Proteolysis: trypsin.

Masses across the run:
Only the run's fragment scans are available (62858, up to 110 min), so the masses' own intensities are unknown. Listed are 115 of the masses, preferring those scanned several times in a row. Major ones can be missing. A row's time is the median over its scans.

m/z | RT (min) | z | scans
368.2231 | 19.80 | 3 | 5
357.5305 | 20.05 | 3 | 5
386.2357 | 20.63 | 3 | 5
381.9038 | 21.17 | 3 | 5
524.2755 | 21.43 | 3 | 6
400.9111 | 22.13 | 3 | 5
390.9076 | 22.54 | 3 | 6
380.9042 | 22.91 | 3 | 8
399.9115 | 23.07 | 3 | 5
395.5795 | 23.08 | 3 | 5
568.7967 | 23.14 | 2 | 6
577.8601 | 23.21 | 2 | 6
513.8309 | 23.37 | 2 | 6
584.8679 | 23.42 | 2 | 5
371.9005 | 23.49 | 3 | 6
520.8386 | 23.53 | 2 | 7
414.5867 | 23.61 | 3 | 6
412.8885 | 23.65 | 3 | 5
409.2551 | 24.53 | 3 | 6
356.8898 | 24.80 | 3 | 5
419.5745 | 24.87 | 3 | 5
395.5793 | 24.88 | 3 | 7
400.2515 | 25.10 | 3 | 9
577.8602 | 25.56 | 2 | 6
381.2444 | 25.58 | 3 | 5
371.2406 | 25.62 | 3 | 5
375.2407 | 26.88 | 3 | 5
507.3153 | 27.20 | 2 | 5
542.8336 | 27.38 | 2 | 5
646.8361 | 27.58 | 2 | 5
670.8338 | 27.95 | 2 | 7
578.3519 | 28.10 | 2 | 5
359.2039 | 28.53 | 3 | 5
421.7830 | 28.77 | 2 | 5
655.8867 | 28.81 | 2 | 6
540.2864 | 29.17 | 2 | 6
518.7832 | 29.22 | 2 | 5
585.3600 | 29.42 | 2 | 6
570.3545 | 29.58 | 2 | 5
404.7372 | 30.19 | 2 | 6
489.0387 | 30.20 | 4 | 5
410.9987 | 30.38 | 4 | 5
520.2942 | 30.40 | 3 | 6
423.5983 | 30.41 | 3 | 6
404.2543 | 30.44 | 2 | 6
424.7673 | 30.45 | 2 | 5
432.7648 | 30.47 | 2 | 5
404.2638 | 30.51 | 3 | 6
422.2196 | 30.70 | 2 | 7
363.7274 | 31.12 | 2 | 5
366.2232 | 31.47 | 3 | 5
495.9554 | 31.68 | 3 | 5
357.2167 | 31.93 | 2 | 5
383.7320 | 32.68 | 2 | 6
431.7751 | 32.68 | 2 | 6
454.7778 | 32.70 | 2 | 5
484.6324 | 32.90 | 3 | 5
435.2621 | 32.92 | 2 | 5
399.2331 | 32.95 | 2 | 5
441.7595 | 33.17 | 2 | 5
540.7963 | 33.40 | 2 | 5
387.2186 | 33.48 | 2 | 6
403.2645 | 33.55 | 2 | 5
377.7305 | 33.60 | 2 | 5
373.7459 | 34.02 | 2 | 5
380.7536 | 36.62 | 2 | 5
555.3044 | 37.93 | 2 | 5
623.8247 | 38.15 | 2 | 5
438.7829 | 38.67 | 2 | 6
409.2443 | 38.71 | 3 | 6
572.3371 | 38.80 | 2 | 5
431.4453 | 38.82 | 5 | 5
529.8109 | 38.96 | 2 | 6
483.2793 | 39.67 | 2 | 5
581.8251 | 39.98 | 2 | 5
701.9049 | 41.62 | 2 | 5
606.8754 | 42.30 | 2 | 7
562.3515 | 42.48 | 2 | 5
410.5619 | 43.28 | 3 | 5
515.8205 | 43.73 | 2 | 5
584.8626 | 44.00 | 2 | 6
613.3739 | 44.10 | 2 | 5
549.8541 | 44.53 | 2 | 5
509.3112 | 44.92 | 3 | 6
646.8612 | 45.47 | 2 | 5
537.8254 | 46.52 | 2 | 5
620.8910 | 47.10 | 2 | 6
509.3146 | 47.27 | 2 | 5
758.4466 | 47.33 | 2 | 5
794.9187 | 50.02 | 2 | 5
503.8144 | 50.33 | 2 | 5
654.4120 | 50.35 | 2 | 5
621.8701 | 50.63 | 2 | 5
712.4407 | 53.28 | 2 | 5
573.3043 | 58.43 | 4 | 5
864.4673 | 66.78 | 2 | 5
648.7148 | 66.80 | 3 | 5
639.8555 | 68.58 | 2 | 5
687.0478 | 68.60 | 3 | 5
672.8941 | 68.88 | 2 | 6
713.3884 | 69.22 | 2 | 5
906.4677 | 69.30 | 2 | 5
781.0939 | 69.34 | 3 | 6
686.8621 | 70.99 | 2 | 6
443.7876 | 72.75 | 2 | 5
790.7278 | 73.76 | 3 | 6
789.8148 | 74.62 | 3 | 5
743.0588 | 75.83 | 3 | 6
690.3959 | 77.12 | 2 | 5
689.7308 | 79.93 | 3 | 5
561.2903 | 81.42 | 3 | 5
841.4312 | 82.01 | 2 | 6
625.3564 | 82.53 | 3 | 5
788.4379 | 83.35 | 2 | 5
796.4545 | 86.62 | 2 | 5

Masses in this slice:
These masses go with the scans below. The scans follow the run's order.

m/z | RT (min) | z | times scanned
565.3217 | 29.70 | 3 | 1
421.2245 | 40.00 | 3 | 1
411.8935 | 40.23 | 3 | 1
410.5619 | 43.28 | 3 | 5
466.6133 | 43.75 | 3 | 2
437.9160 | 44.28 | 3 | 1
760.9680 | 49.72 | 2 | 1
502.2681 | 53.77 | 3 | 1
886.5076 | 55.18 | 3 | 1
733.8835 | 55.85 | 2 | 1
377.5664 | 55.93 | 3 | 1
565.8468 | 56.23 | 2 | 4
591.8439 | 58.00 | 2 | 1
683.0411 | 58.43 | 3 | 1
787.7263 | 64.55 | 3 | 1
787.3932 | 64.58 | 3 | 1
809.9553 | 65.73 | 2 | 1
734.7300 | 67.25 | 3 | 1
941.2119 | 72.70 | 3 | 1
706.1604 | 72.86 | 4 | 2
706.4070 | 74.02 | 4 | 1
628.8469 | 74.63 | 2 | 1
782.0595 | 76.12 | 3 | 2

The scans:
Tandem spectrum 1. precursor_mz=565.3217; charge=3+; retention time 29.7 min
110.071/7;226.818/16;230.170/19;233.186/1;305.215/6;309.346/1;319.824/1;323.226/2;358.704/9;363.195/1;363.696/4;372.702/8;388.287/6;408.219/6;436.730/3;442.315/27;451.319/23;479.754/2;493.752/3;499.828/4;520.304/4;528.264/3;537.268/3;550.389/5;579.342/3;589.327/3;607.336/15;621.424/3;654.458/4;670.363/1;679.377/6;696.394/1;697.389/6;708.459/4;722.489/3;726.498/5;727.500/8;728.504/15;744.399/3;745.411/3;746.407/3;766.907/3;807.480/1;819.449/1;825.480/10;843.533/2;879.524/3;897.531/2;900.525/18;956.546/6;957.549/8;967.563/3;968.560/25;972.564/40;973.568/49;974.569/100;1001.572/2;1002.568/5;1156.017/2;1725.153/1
Assignments:
110.07 H immonium
305.22 intact tag
363.70 b5-H2O²⁺
372.70 b5²⁺
408.22 b6²⁺
436.73 b7²⁺
451.32 y1
493.75 b8²⁺
520.30 b3
528.26 b9-H2O²⁺
537.27 b9²⁺
550.39 y2
579.34 a4
589.33 b4-H2O
607.34 b4
621.42 y3
708.46 y4
744.40 b5
879.52 y6
Proposed sequence: (tmtpro)-GASSHAGNSAVK(tmtpro)
P(correct): 99%

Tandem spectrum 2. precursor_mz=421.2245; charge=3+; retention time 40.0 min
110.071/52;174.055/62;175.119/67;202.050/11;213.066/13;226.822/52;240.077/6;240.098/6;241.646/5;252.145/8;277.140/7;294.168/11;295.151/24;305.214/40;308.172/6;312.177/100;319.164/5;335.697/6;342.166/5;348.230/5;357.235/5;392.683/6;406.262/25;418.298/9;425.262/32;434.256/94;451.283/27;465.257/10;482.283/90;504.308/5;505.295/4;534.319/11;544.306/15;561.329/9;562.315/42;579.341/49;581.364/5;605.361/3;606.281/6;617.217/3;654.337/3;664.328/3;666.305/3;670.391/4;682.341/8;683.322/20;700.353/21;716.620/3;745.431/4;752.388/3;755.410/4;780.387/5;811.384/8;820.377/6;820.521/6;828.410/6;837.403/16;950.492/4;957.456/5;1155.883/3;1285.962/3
Assignments:
110.07 H immonium
175.12 y1
241.65 y4²⁺
294.17 y2-H2O
295.15 y2-NH3
305.21 intact tag
308.17 int. GIH
312.18 y2
342.17 y5-NH3²⁺
406.26 a1
425.26 y3
434.26 b1
465.26 y4-NH3
482.28 y4
534.32 a2
544.31 b2-H2O
562.32 b2
683.32 y5-NH3
700.35 y5
752.39 a3
780.39 b3
811.38 y6-NH3
820.38 b4-NH3
828.41 y6
837.40 b4
950.49 b5
Proposed sequence: (tmtpro)-EQW(diox)GIHR
P(correct): 90%

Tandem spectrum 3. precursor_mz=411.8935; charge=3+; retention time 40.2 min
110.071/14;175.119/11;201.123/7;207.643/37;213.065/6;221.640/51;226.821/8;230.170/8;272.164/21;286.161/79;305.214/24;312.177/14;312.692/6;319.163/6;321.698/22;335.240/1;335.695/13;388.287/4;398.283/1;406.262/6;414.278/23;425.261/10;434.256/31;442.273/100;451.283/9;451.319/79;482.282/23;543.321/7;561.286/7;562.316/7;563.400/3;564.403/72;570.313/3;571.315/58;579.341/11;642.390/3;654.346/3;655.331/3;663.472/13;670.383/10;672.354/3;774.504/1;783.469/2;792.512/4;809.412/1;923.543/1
Assignments:
110.07 H immonium
175.12 y1
305.21 intact tag
312.18 y2
406.26 a1
425.26 y3
434.26 b1
482.28 y4
562.32 b2
655.33 y5-NH3
672.35 y5
809.41 b4
Proposed sequence: (tmtpro)-EQW(kyn)GIHR
P(correct): 40%

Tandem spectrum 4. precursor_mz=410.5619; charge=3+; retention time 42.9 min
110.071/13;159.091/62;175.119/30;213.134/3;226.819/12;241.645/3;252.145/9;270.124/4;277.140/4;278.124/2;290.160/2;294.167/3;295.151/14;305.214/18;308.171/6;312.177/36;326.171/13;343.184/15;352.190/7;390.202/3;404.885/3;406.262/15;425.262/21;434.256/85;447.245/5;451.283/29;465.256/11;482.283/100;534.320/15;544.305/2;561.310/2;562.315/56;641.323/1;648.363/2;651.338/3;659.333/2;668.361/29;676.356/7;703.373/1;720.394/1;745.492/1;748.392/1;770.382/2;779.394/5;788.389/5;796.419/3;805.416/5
Compared with scan 2, the neutral mass is about 31.99 Da lighter. The peaks in common include that scan's b1, b2, y1, y2, y3, y4 and y4²⁺. Shifted by that mass: that scan's b3 to 748.39, b4 to 805.42, y5 to 668.36, y6 to 796.42.
Assignments:
110.07 H immonium
159.09 W immonium
175.12 y1
213.13 y3²⁺
241.65 y4²⁺
294.17 y2-H2O
295.15 y2-NH3
305.21 intact tag
308.17 int. GIH
312.18 y2
326.17 y5-NH3²⁺
390.20 y6-NH3²⁺
404.89 prec-NH3³⁺
406.26 a1
425.26 y3
434.26 b1
465.26 y4-NH3
482.28 y4
534.32 a2
544.31 b2-H2O
562.32 b2
651.34 y5-NH3
668.36 y5
720.39 a3
748.39 b3
779.39 y6-NH3
788.39 b4-NH3
796.42 y6
805.42 b4
Proposed sequence: (tmtpro)-EQWGIHR
P(correct): 99%

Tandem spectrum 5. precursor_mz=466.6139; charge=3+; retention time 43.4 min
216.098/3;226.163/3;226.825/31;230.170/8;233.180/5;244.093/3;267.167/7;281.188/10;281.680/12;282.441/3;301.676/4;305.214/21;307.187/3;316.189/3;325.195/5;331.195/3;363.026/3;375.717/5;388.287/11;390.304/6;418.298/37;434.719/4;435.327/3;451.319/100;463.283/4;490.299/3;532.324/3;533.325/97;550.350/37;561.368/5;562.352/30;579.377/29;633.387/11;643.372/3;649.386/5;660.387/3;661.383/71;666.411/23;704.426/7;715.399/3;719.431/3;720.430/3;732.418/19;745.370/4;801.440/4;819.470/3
Assignments:
216.10 int. SQ
226.16 y1²⁺
244.09 int. DQ
281.68 y2-NH3²⁺
305.21 intact tag
325.20 y3-NH3²⁺
390.30 a1
418.30 b1
451.32 y1
533.33 b2
561.37 y2-H2O
562.35 y2-NH3
579.38 y2
633.39 a3
643.37 b3-H2O
649.39 y3-NH3
661.38 b3
666.41 y3
704.43 a4
715.40 b4-NH3
719.43 y4-H2O
732.42 b4
801.44 b5-H2O
Proposed sequence: (tmtpro)-LDQASQK(tmtpro)
P(correct): 99%

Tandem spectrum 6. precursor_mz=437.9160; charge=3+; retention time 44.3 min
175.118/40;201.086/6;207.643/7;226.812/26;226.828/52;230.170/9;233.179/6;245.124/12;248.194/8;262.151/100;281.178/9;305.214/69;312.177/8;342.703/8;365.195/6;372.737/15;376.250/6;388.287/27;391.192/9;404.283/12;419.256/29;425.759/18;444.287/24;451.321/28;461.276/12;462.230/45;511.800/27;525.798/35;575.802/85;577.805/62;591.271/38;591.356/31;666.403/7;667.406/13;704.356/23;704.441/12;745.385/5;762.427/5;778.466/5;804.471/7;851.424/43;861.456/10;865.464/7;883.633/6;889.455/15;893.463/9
Assignments:
175.12 y1
201.09 int. EA
245.12 y2-NH3
262.15 y2
305.21 intact tag
391.19 y3
425.76 b4²⁺
461.28 b5²⁺
462.23 y4
525.80 b6²⁺
591.27 y5
591.36 b2-NH3
704.36 y6
704.44 b3-NH3
851.42 y7
Proposed sequence: (tmtpro)-RFLEAESR
P(correct): 99%

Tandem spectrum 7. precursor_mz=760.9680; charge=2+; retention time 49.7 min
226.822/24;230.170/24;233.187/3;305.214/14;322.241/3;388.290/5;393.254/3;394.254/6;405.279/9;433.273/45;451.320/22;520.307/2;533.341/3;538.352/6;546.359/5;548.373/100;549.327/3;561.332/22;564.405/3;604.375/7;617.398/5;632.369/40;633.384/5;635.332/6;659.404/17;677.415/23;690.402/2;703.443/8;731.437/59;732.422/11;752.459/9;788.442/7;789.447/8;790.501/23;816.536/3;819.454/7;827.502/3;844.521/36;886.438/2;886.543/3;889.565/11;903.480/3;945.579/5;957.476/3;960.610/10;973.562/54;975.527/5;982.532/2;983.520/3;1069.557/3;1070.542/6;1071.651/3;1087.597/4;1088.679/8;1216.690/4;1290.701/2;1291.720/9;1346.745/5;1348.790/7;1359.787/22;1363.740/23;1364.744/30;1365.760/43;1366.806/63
Assignments:
305.21 intact tag
405.28 a1
433.27 b1
451.32 y1
533.34 a2
548.37 y2
561.33 b2
604.38 a3
632.37 b3
659.40 y3-H2O
677.42 y3
703.44 a4
731.44 b4
752.46 prec-NH3²⁺
790.50 y4
827.50 b5-NH3
844.52 b5
889.57 y5
960.61 y6
973.56 b6
Proposed sequence: (tmtpro)-QQAVIEPK(tmtpro)
P(correct): 99%

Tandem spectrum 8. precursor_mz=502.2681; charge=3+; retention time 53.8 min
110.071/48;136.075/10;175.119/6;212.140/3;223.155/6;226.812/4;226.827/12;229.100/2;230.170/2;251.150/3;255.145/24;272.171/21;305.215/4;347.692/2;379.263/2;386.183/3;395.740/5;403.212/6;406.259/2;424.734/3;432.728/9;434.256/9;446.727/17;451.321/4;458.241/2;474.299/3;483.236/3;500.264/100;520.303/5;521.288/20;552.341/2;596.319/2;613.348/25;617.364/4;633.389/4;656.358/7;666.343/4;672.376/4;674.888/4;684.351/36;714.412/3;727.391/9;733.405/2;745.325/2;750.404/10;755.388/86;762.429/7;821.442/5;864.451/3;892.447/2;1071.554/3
Assignments:
110.07 H immonium
136.08 Y immonium
175.12 y1
223.16 int. HL-CO
229.10 int. PM
251.15 int. HL
255.15 y2-NH3
272.17 y2
305.22 intact tag
386.18 y3-NH3
403.21 y3
406.26 a1
434.26 b1
446.73 b5²⁺
483.24 y4-NH3
500.26 y4
521.29 b2
596.32 y5-NH3
613.35 y5
656.36 a3
666.34 b3-H2O
684.35 b3
727.39 a4
750.40 y6
755.39 b4
821.44 y7
864.45 a5
892.45 b5
Proposed sequence: (tmtpro)-ESYAHLPMPR
P(correct): 99%

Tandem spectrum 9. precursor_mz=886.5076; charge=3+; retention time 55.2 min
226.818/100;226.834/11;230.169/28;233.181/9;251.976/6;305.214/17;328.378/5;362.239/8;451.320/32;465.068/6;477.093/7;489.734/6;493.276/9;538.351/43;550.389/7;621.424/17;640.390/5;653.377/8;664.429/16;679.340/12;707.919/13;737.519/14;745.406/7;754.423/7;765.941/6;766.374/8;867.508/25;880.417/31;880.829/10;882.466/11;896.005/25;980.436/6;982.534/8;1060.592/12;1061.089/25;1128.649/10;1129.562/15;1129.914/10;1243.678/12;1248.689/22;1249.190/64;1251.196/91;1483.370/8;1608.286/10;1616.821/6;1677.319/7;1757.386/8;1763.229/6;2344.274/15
Assignments:
305.21 intact tag
451.32 y1
538.35 y2
653.38 y3
707.92 y7²⁺
737.52 b1
754.42 y4
867.51 y5
880.83 prec-NH3³⁺
896.01 b7²⁺
982.53 y6
1060.59 b10²⁺
1061.09 b10²⁺ isotope
1128.65 b4
1243.68 b5
Proposed sequence: (tmtpro)-K(tmtpro)FEDDK(tmtpro)DITDSK(tmtpro)
P(correct): 99%

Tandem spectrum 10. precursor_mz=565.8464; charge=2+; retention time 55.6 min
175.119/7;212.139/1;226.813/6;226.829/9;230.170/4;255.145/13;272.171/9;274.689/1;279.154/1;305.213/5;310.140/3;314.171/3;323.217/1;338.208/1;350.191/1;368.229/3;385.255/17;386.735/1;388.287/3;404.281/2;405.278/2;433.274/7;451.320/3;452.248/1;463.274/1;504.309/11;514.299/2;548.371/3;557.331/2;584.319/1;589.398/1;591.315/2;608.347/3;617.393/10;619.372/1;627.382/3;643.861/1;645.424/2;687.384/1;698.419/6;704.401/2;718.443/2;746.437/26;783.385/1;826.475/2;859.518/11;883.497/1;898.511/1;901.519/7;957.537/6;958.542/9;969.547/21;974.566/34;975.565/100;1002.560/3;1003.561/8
Assignments:
175.12 y1
255.15 y2-NH3
272.17 y2
305.21 intact tag
314.17 int. ALE
368.23 y3-NH3
385.26 y3
405.28 a1
433.27 b1
504.31 b2
514.30 y4
557.33 prec-NH3²⁺
589.40 a3
617.39 b3
627.38 y5
698.42 y6
718.44 a4
746.44 b4
859.52 b5
Proposed sequence: (tmtpro)-QALELPR
P(correct): 99%

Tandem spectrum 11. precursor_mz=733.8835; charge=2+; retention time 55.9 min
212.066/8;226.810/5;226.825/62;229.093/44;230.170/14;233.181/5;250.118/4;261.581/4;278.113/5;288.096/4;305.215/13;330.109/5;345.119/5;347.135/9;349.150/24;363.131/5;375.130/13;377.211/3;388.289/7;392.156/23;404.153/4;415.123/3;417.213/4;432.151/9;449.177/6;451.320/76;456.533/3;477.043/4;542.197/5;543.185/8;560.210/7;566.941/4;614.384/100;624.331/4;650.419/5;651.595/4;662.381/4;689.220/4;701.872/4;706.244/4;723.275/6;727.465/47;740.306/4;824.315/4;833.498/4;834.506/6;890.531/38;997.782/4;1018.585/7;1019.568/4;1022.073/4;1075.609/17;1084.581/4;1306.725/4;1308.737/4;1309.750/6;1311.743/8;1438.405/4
Assignments:
212.07 b2-NH3
229.09 b2
250.12 int. NY-CO
278.11 int. NY
305.22 intact tag
349.15 int. YGQ
375.13 b3-NH3
392.16 b3
432.15 b4-NH3
449.18 b4
451.32 y1
560.21 b5-NH3
614.38 y2
723.28 b6-NH3
727.47 y3
740.31 b6
890.53 y4
1018.59 y5
1075.61 y6
Proposed sequence: NNYGQYLYK(tmtpro)
P(correct): 99%

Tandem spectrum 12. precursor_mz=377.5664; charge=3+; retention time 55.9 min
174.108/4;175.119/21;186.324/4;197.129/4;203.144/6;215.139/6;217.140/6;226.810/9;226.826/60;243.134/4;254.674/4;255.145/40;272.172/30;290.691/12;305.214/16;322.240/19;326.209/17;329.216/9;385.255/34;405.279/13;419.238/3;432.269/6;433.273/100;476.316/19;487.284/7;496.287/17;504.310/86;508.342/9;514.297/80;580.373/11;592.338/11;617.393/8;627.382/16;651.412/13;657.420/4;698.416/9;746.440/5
Same neutral mass as scan 10, at another charge and at about the same time. Recurring here: scan 10's b3, b4, y1, y2, y3, y4, y5 and y6.
Assignments:
175.12 y1
215.14 int. LE-CO
243.13 int. LE
255.15 y2-NH3
272.17 y2
305.21 intact tag
385.26 y3
405.28 a1
433.27 b1
476.32 a2
487.28 b2-NH3
496.29 y4-H2O
504.31 b2
514.30 y4
617.39 b3
627.38 y5
698.42 y6
746.44 b4
Proposed sequence: (tmtpro)-QALELPR
P(correct): 99%

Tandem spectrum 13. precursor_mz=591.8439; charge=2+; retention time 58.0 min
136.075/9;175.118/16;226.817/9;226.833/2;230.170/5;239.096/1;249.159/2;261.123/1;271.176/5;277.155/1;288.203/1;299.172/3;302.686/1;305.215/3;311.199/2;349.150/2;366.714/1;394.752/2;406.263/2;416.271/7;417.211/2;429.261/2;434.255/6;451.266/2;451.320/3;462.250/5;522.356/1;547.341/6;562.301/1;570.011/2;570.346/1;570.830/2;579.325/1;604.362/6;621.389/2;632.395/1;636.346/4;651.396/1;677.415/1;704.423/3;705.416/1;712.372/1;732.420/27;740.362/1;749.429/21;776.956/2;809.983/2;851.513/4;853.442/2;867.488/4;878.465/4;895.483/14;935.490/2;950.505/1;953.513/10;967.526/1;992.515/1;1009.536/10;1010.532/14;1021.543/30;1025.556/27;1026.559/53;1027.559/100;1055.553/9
Assignments:
136.08 Y immonium
175.12 y1
271.18 y2-NH3
288.20 y2
299.17 int. LGQ
305.22 intact tag
349.15 int. GQY
406.26 a1
434.26 b1
451.27 y3
547.34 b2
562.30 y4-NH3
579.33 y4
604.36 b3
636.35 y5
704.42 a4
732.42 b4
749.43 y6
867.49 a5
878.47 b5-NH3
895.48 b5
Proposed sequence: (tmtpro)-ELGQYIR
P(correct): 99%

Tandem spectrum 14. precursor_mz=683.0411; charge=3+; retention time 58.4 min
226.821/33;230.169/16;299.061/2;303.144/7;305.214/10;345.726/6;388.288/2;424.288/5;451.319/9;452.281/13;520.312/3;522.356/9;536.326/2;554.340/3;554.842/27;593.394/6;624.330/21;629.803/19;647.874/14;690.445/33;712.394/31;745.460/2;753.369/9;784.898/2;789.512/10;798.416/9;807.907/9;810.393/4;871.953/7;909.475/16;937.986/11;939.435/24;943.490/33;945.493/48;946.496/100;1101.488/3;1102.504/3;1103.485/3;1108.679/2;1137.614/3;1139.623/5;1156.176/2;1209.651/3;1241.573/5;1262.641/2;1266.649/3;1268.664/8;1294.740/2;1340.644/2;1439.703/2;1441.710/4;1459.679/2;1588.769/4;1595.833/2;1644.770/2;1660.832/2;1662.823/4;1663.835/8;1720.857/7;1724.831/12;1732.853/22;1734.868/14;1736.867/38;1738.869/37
Assignments:
305.21 intact tag
345.73 y4²⁺
424.29 a1
451.32 y1
452.28 b1
522.36 y2
554.84 y7²⁺
593.39 y3
624.33 b3
629.80 b8²⁺
647.87 y9²⁺
690.45 y4
712.39 y10²⁺
753.37 b4
789.51 y5
798.42 y12²⁺
810.39 b5
939.44 b6
1102.50 b7
1108.68 y7
1241.57 b8-NH3
1294.74 y9
1340.64 b9-NH3
1595.83 y12
Proposed sequence: (tmtpro)-FGDEGEYRVPAAK(tmtpro)
P(correct): 99%

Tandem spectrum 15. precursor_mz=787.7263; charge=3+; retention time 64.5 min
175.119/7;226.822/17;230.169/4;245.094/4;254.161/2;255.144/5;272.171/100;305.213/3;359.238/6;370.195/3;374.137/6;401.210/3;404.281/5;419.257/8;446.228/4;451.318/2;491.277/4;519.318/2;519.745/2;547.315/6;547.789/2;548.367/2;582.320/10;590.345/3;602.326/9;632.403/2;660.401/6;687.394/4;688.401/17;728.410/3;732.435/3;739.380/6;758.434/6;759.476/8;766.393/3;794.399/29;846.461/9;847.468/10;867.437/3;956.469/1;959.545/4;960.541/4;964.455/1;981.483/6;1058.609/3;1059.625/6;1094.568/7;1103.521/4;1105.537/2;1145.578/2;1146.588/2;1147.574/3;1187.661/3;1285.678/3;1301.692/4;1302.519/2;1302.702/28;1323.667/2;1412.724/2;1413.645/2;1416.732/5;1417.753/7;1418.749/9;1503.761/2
Assignments:
175.12 y1
305.21 intact tag
359.24 y3
370.20 y7²⁺
374.14 int. PM(ox)E
419.26 b1
547.79 y10²⁺
582.32 b2
602.33 y6
739.38 y7
794.40 b4
867.44 y8
964.46 y9-NH3
981.48 y9
1094.57 y10
Proposed sequence: (tmtpro)-NYPDPM(ox)EVLNQHGADALR at M+1
P(correct): 99%

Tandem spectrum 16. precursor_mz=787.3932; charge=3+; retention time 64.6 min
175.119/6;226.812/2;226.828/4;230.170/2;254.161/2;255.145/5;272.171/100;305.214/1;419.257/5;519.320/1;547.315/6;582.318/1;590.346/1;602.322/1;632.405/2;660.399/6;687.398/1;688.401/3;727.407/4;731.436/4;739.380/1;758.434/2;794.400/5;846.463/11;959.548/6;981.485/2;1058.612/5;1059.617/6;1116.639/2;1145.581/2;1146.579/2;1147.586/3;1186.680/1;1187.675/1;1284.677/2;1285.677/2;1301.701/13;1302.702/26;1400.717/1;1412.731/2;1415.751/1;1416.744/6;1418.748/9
Assignments:
175.12 y1
305.21 intact tag
419.26 b1
582.32 b2
602.32 y6
739.38 y7
794.40 b4
981.49 y9
Proposed sequence: (tmtpro)-NYPDPM(ox)EVLNQHGADALR
P(correct): 90%
Likely interfering peptide: (tmtpro)-NQIADLVGADPR [z=2] - y2 272.17, b2 547.32, b3 660.40, y7 727.41, b4 731.44, b5 846.46, b6 959.55, b7 1058.61, b9 1186.68, b10 1301.70

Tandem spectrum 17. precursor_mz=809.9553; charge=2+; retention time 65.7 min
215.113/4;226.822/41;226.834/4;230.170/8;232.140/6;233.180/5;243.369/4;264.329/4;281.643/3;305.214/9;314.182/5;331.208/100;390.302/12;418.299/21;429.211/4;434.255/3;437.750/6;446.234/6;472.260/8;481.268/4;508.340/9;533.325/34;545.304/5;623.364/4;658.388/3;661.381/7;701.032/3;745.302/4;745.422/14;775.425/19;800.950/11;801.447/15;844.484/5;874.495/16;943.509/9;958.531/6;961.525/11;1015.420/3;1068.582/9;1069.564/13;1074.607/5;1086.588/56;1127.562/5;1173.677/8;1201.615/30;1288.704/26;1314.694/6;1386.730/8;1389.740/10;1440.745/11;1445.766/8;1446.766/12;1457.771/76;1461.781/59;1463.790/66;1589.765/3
Assignments:
215.11 y2-NH3
232.14 y2
305.21 intact tag
314.18 y3-NH3
331.21 y3
390.30 a1
418.30 b1
429.21 y4-NH3
446.23 y4
533.33 b2
545.30 y5
658.39 y6
661.38 b3
745.42 y7
775.43 b4
800.95 prec-H2O²⁺
801.45 prec-NH3²⁺
844.48 y8
874.50 b5
943.51 b6-H2O
958.53 y9
961.53 b6
1068.58 y10-H2O
1069.56 y10-NH3
1074.61 b7
1086.59 y10
1173.68 b8
1201.62 y11
1288.70 b9
Proposed sequence: (tmtpro)-IDQNVSLVDVGR
P(correct): 99%

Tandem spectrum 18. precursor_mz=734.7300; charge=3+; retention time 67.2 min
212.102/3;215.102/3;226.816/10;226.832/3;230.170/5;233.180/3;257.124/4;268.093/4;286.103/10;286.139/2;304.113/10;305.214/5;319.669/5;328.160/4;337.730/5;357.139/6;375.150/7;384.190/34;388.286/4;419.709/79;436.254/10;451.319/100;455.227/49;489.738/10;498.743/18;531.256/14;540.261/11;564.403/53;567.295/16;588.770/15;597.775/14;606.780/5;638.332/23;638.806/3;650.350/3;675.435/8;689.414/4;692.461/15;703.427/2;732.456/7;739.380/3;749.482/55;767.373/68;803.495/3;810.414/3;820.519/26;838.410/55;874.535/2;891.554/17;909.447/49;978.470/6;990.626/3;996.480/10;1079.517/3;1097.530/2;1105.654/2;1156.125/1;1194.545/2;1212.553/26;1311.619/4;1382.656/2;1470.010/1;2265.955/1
Assignments:
215.10 int. DV
257.12 int. AGQ
286.10 int. STD-H2O
286.14 int. DVA
304.11 int. STD
305.21 intact tag
328.16 int. AAGQ
375.15 int. ASTD
436.25 b1
451.32 y1
564.40 y2
567.30 b2
638.33 b3
675.44 y3-NH3
692.46 y3
732.46 y4-NH3
739.38 a4
749.48 y4
767.37 b4
803.50 y5-NH3
810.41 a5
820.52 y5
838.41 b5
874.54 y6-NH3
891.55 y6
909.45 b6
978.47 b7-H2O
990.63 y7
996.48 b7
1079.52 b8-H2O
1097.53 b8
1105.65 y8
1194.55 b9-H2O
1212.55 b9
1311.62 b10
1382.66 b11
Proposed sequence: (tmtpro)-MMAEAASTDVAAGQIK(tmtpro)
P(correct): 99%

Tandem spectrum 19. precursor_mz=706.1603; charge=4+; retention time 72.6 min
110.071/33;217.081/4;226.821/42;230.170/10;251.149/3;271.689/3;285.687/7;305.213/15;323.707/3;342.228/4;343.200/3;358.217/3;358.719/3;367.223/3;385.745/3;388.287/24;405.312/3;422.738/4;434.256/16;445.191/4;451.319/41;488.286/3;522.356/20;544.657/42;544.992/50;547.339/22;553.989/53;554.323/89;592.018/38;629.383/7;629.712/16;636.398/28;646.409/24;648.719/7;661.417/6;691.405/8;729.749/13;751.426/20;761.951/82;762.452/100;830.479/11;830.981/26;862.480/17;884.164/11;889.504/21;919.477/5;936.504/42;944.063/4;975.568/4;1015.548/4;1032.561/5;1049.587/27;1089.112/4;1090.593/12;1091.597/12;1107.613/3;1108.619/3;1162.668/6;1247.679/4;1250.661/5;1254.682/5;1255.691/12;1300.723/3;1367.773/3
Assignments:
110.07 H immonium
217.08 int. SE
251.15 int. HI
305.21 intact tag
434.26 b1
445.19 int. SELD
451.32 y1
522.36 y2
547.34 b2
553.99 b9³⁺
554.32 b9³⁺ isotope
629.38 b11³⁺
636.40 y3
646.41 b3
661.42 int. LDK(tmtpro)
751.43 y4
761.95 b8²⁺
762.45 b8²⁺ isotope
830.48 b9²⁺
862.48 b5
919.48 y6-NH3
936.50 y6
975.57 b6
1032.56 y7-NH3
1049.59 y7
1090.59 b7
1091.60 b7 isotope
1162.67 y8
Proposed sequence: (tmtpro)-EIVSELDK(tmtpro)HIIGQDNAK(tmtpro)
P(correct): 99%

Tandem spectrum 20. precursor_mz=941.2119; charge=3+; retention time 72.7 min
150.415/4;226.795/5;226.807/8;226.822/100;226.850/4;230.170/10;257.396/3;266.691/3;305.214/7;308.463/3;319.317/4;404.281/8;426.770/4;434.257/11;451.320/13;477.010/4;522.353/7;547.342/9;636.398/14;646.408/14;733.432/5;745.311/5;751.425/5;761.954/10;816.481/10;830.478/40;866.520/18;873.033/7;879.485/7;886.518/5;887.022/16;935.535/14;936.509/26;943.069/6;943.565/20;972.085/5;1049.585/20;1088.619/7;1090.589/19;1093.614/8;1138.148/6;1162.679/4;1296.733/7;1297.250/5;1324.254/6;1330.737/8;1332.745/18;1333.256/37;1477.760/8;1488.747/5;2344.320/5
Same neutral mass as scan 19, in a different charge state and at about the same time. Recurring here: scan 19's b9²⁺, y1, y2, y3, y4, y6, y7 and y8.
Assignments:
305.21 intact tag
434.26 b1
451.32 y1
522.35 y2
547.34 b2
636.40 y3
646.41 b3
733.43 b4
751.43 y4
761.95 b8²⁺
830.48 b9²⁺
866.52 y10²⁺
879.49 y5
887.02 b10²⁺
935.54 prec-NH3³⁺
936.51 y6
943.57 b11²⁺
972.09 b12²⁺
1049.59 y7
1088.62 y14²⁺
1090.59 b7
1093.61 b14²⁺
1138.15 y15²⁺
1162.68 y8
Proposed sequence: (tmtpro)-EIVSELDK(tmtpro)HIIGQDNAK(tmtpro)
P(correct): 99%

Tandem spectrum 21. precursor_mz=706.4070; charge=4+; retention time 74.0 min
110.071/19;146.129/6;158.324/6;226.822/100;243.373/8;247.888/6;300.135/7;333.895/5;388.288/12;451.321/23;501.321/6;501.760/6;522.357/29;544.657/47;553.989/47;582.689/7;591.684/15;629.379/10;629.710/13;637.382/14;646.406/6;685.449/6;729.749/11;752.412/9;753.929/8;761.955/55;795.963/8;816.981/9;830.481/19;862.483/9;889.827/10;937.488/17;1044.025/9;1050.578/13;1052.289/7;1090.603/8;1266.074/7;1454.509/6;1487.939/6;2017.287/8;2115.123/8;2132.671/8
Against scan 20, the neutral mass is about 0.99 Da heavier. Shared peaks include that scan's b3, b7, b8²⁺, b9²⁺, y1 and y2. Moved by the same mass: that scan's y3 to 637.38, y4 to 752.41, y6 to 937.49, y7 to 1050.58.
Assignments:
110.07 H immonium
451.32 y1
522.36 y2
553.99 b9³⁺
591.68 b10³⁺
629.38 b11³⁺
629.71 b11³⁺ isotope
637.38 y3
646.41 b3
752.41 y4
761.96 b8²⁺
830.48 b9²⁺
862.48 b5
937.49 y6
1050.58 y7
1090.60 b7
Proposed sequence: (tmtpro)-EIVSELDK(tmtpro)HIIGQDN(deam)AK(tmtpro)
P(correct): 99%

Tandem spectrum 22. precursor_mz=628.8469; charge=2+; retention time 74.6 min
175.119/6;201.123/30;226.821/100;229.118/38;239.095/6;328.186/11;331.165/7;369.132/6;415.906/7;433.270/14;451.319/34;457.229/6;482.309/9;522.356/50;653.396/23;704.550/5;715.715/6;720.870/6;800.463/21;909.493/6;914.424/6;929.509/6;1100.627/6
Assignments:
201.12 a2
229.12 b2
328.19 b3
451.32 y1
457.23 b4
522.36 y2
653.40 y3
800.46 y4
929.51 y5
Proposed sequence: DLVEFMAK(tmtpro)
P(correct): 99%

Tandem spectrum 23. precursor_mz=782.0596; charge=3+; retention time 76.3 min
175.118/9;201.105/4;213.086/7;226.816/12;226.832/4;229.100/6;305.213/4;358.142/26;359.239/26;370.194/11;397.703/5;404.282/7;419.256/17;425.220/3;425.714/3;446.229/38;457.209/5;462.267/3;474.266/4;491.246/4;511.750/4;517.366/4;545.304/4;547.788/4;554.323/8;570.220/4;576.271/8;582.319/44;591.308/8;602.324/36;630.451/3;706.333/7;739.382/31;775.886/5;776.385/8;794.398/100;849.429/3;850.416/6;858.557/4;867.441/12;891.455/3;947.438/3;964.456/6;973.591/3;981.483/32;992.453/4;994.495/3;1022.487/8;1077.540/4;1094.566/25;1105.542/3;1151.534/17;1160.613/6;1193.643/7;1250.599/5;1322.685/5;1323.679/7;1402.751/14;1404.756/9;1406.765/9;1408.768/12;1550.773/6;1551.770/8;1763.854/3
Compared with scan 16, this peptide measures about 16.00 Da lighter. The peaks in common include scan 16's b1, b2, b4, y1, y6, y7 and y9.
Assignments:
175.12 y1
201.11 int. PM-CO
213.09 int. PD
229.10 int. PM
305.21 intact tag
358.14 int. PME
359.24 y3
370.19 y7²⁺
419.26 b1
425.22 y8-H2O²⁺
425.71 y8-NH3²⁺
457.21 int. PMEV
474.27 y4
491.25 y9²⁺
545.30 y5
547.79 y10²⁺
554.32 a2
570.22 int. PDPME
582.32 b2
602.32 y6
739.38 y7
775.89 y14²⁺
776.39 prec-NH3³⁺
794.40 b4
849.43 y8-H2O
850.42 y8-NH3
867.44 y8
891.46 b5
964.46 y9-NH3
981.48 y9
994.50 a6
1022.49 b6
1077.54 y10-NH3
1094.57 y10
1151.53 b7
1193.64 y11
1250.60 b8
1322.69 y12
1323.68 y12 isotope
1550.77 y14
1551.77 y14 isotope
Proposed sequence: (tmtpro)-NYPDPMEVLNQHGADALR
P(correct): 99%

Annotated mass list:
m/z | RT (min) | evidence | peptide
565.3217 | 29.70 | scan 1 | (tmtpro)-GASSHAGNSAVK(tmtpro)
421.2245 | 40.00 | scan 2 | (tmtpro)-EQW(diox)GIHR
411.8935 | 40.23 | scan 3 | (tmtpro)-EQW(kyn)GIHR (only a guess)
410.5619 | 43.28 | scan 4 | (tmtpro)-EQWGIHR
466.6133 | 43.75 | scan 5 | (tmtpro)-LDQASQK(tmtpro)
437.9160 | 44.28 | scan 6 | (tmtpro)-RFLEAESR
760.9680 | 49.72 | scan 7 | (tmtpro)-QQAVIEPK(tmtpro)
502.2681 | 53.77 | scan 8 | (tmtpro)-ESYAHLPMPR
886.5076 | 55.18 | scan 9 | (tmtpro)-K(tmtpro)FEDDK(tmtpro)DITDSK(tmtpro)
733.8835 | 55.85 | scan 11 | NNYGQYLYK(tmtpro)
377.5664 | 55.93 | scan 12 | (tmtpro)-QALELPR
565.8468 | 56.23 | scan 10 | (tmtpro)-QALELPR
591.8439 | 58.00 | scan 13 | (tmtpro)-ELGQYIR
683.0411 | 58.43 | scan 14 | (tmtpro)-FGDEGEYRVPAAK(tmtpro)
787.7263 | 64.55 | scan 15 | (tmtpro)-NYPDPM(ox)EVLNQHGADALR at M+1
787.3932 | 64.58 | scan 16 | (tmtpro)-NYPDPM(ox)EVLNQHGADALR
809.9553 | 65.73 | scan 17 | (tmtpro)-IDQNVSLVDVGR
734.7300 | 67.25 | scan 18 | (tmtpro)-MMAEAASTDVAAGQIK(tmtpro)
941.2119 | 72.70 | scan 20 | (tmtpro)-EIVSELDK(tmtpro)HIIGQDNAK(tmtpro)
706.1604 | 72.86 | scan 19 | (tmtpro)-EIVSELDK(tmtpro)HIIGQDNAK(tmtpro)
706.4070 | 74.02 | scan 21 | (tmtpro)-EIVSELDK(tmtpro)HIIGQDN(deam)AK(tmtpro)
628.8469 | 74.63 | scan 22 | DLVEFMAK(tmtpro)
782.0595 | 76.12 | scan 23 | (tmtpro)-NYPDPMEVLNQHGADALR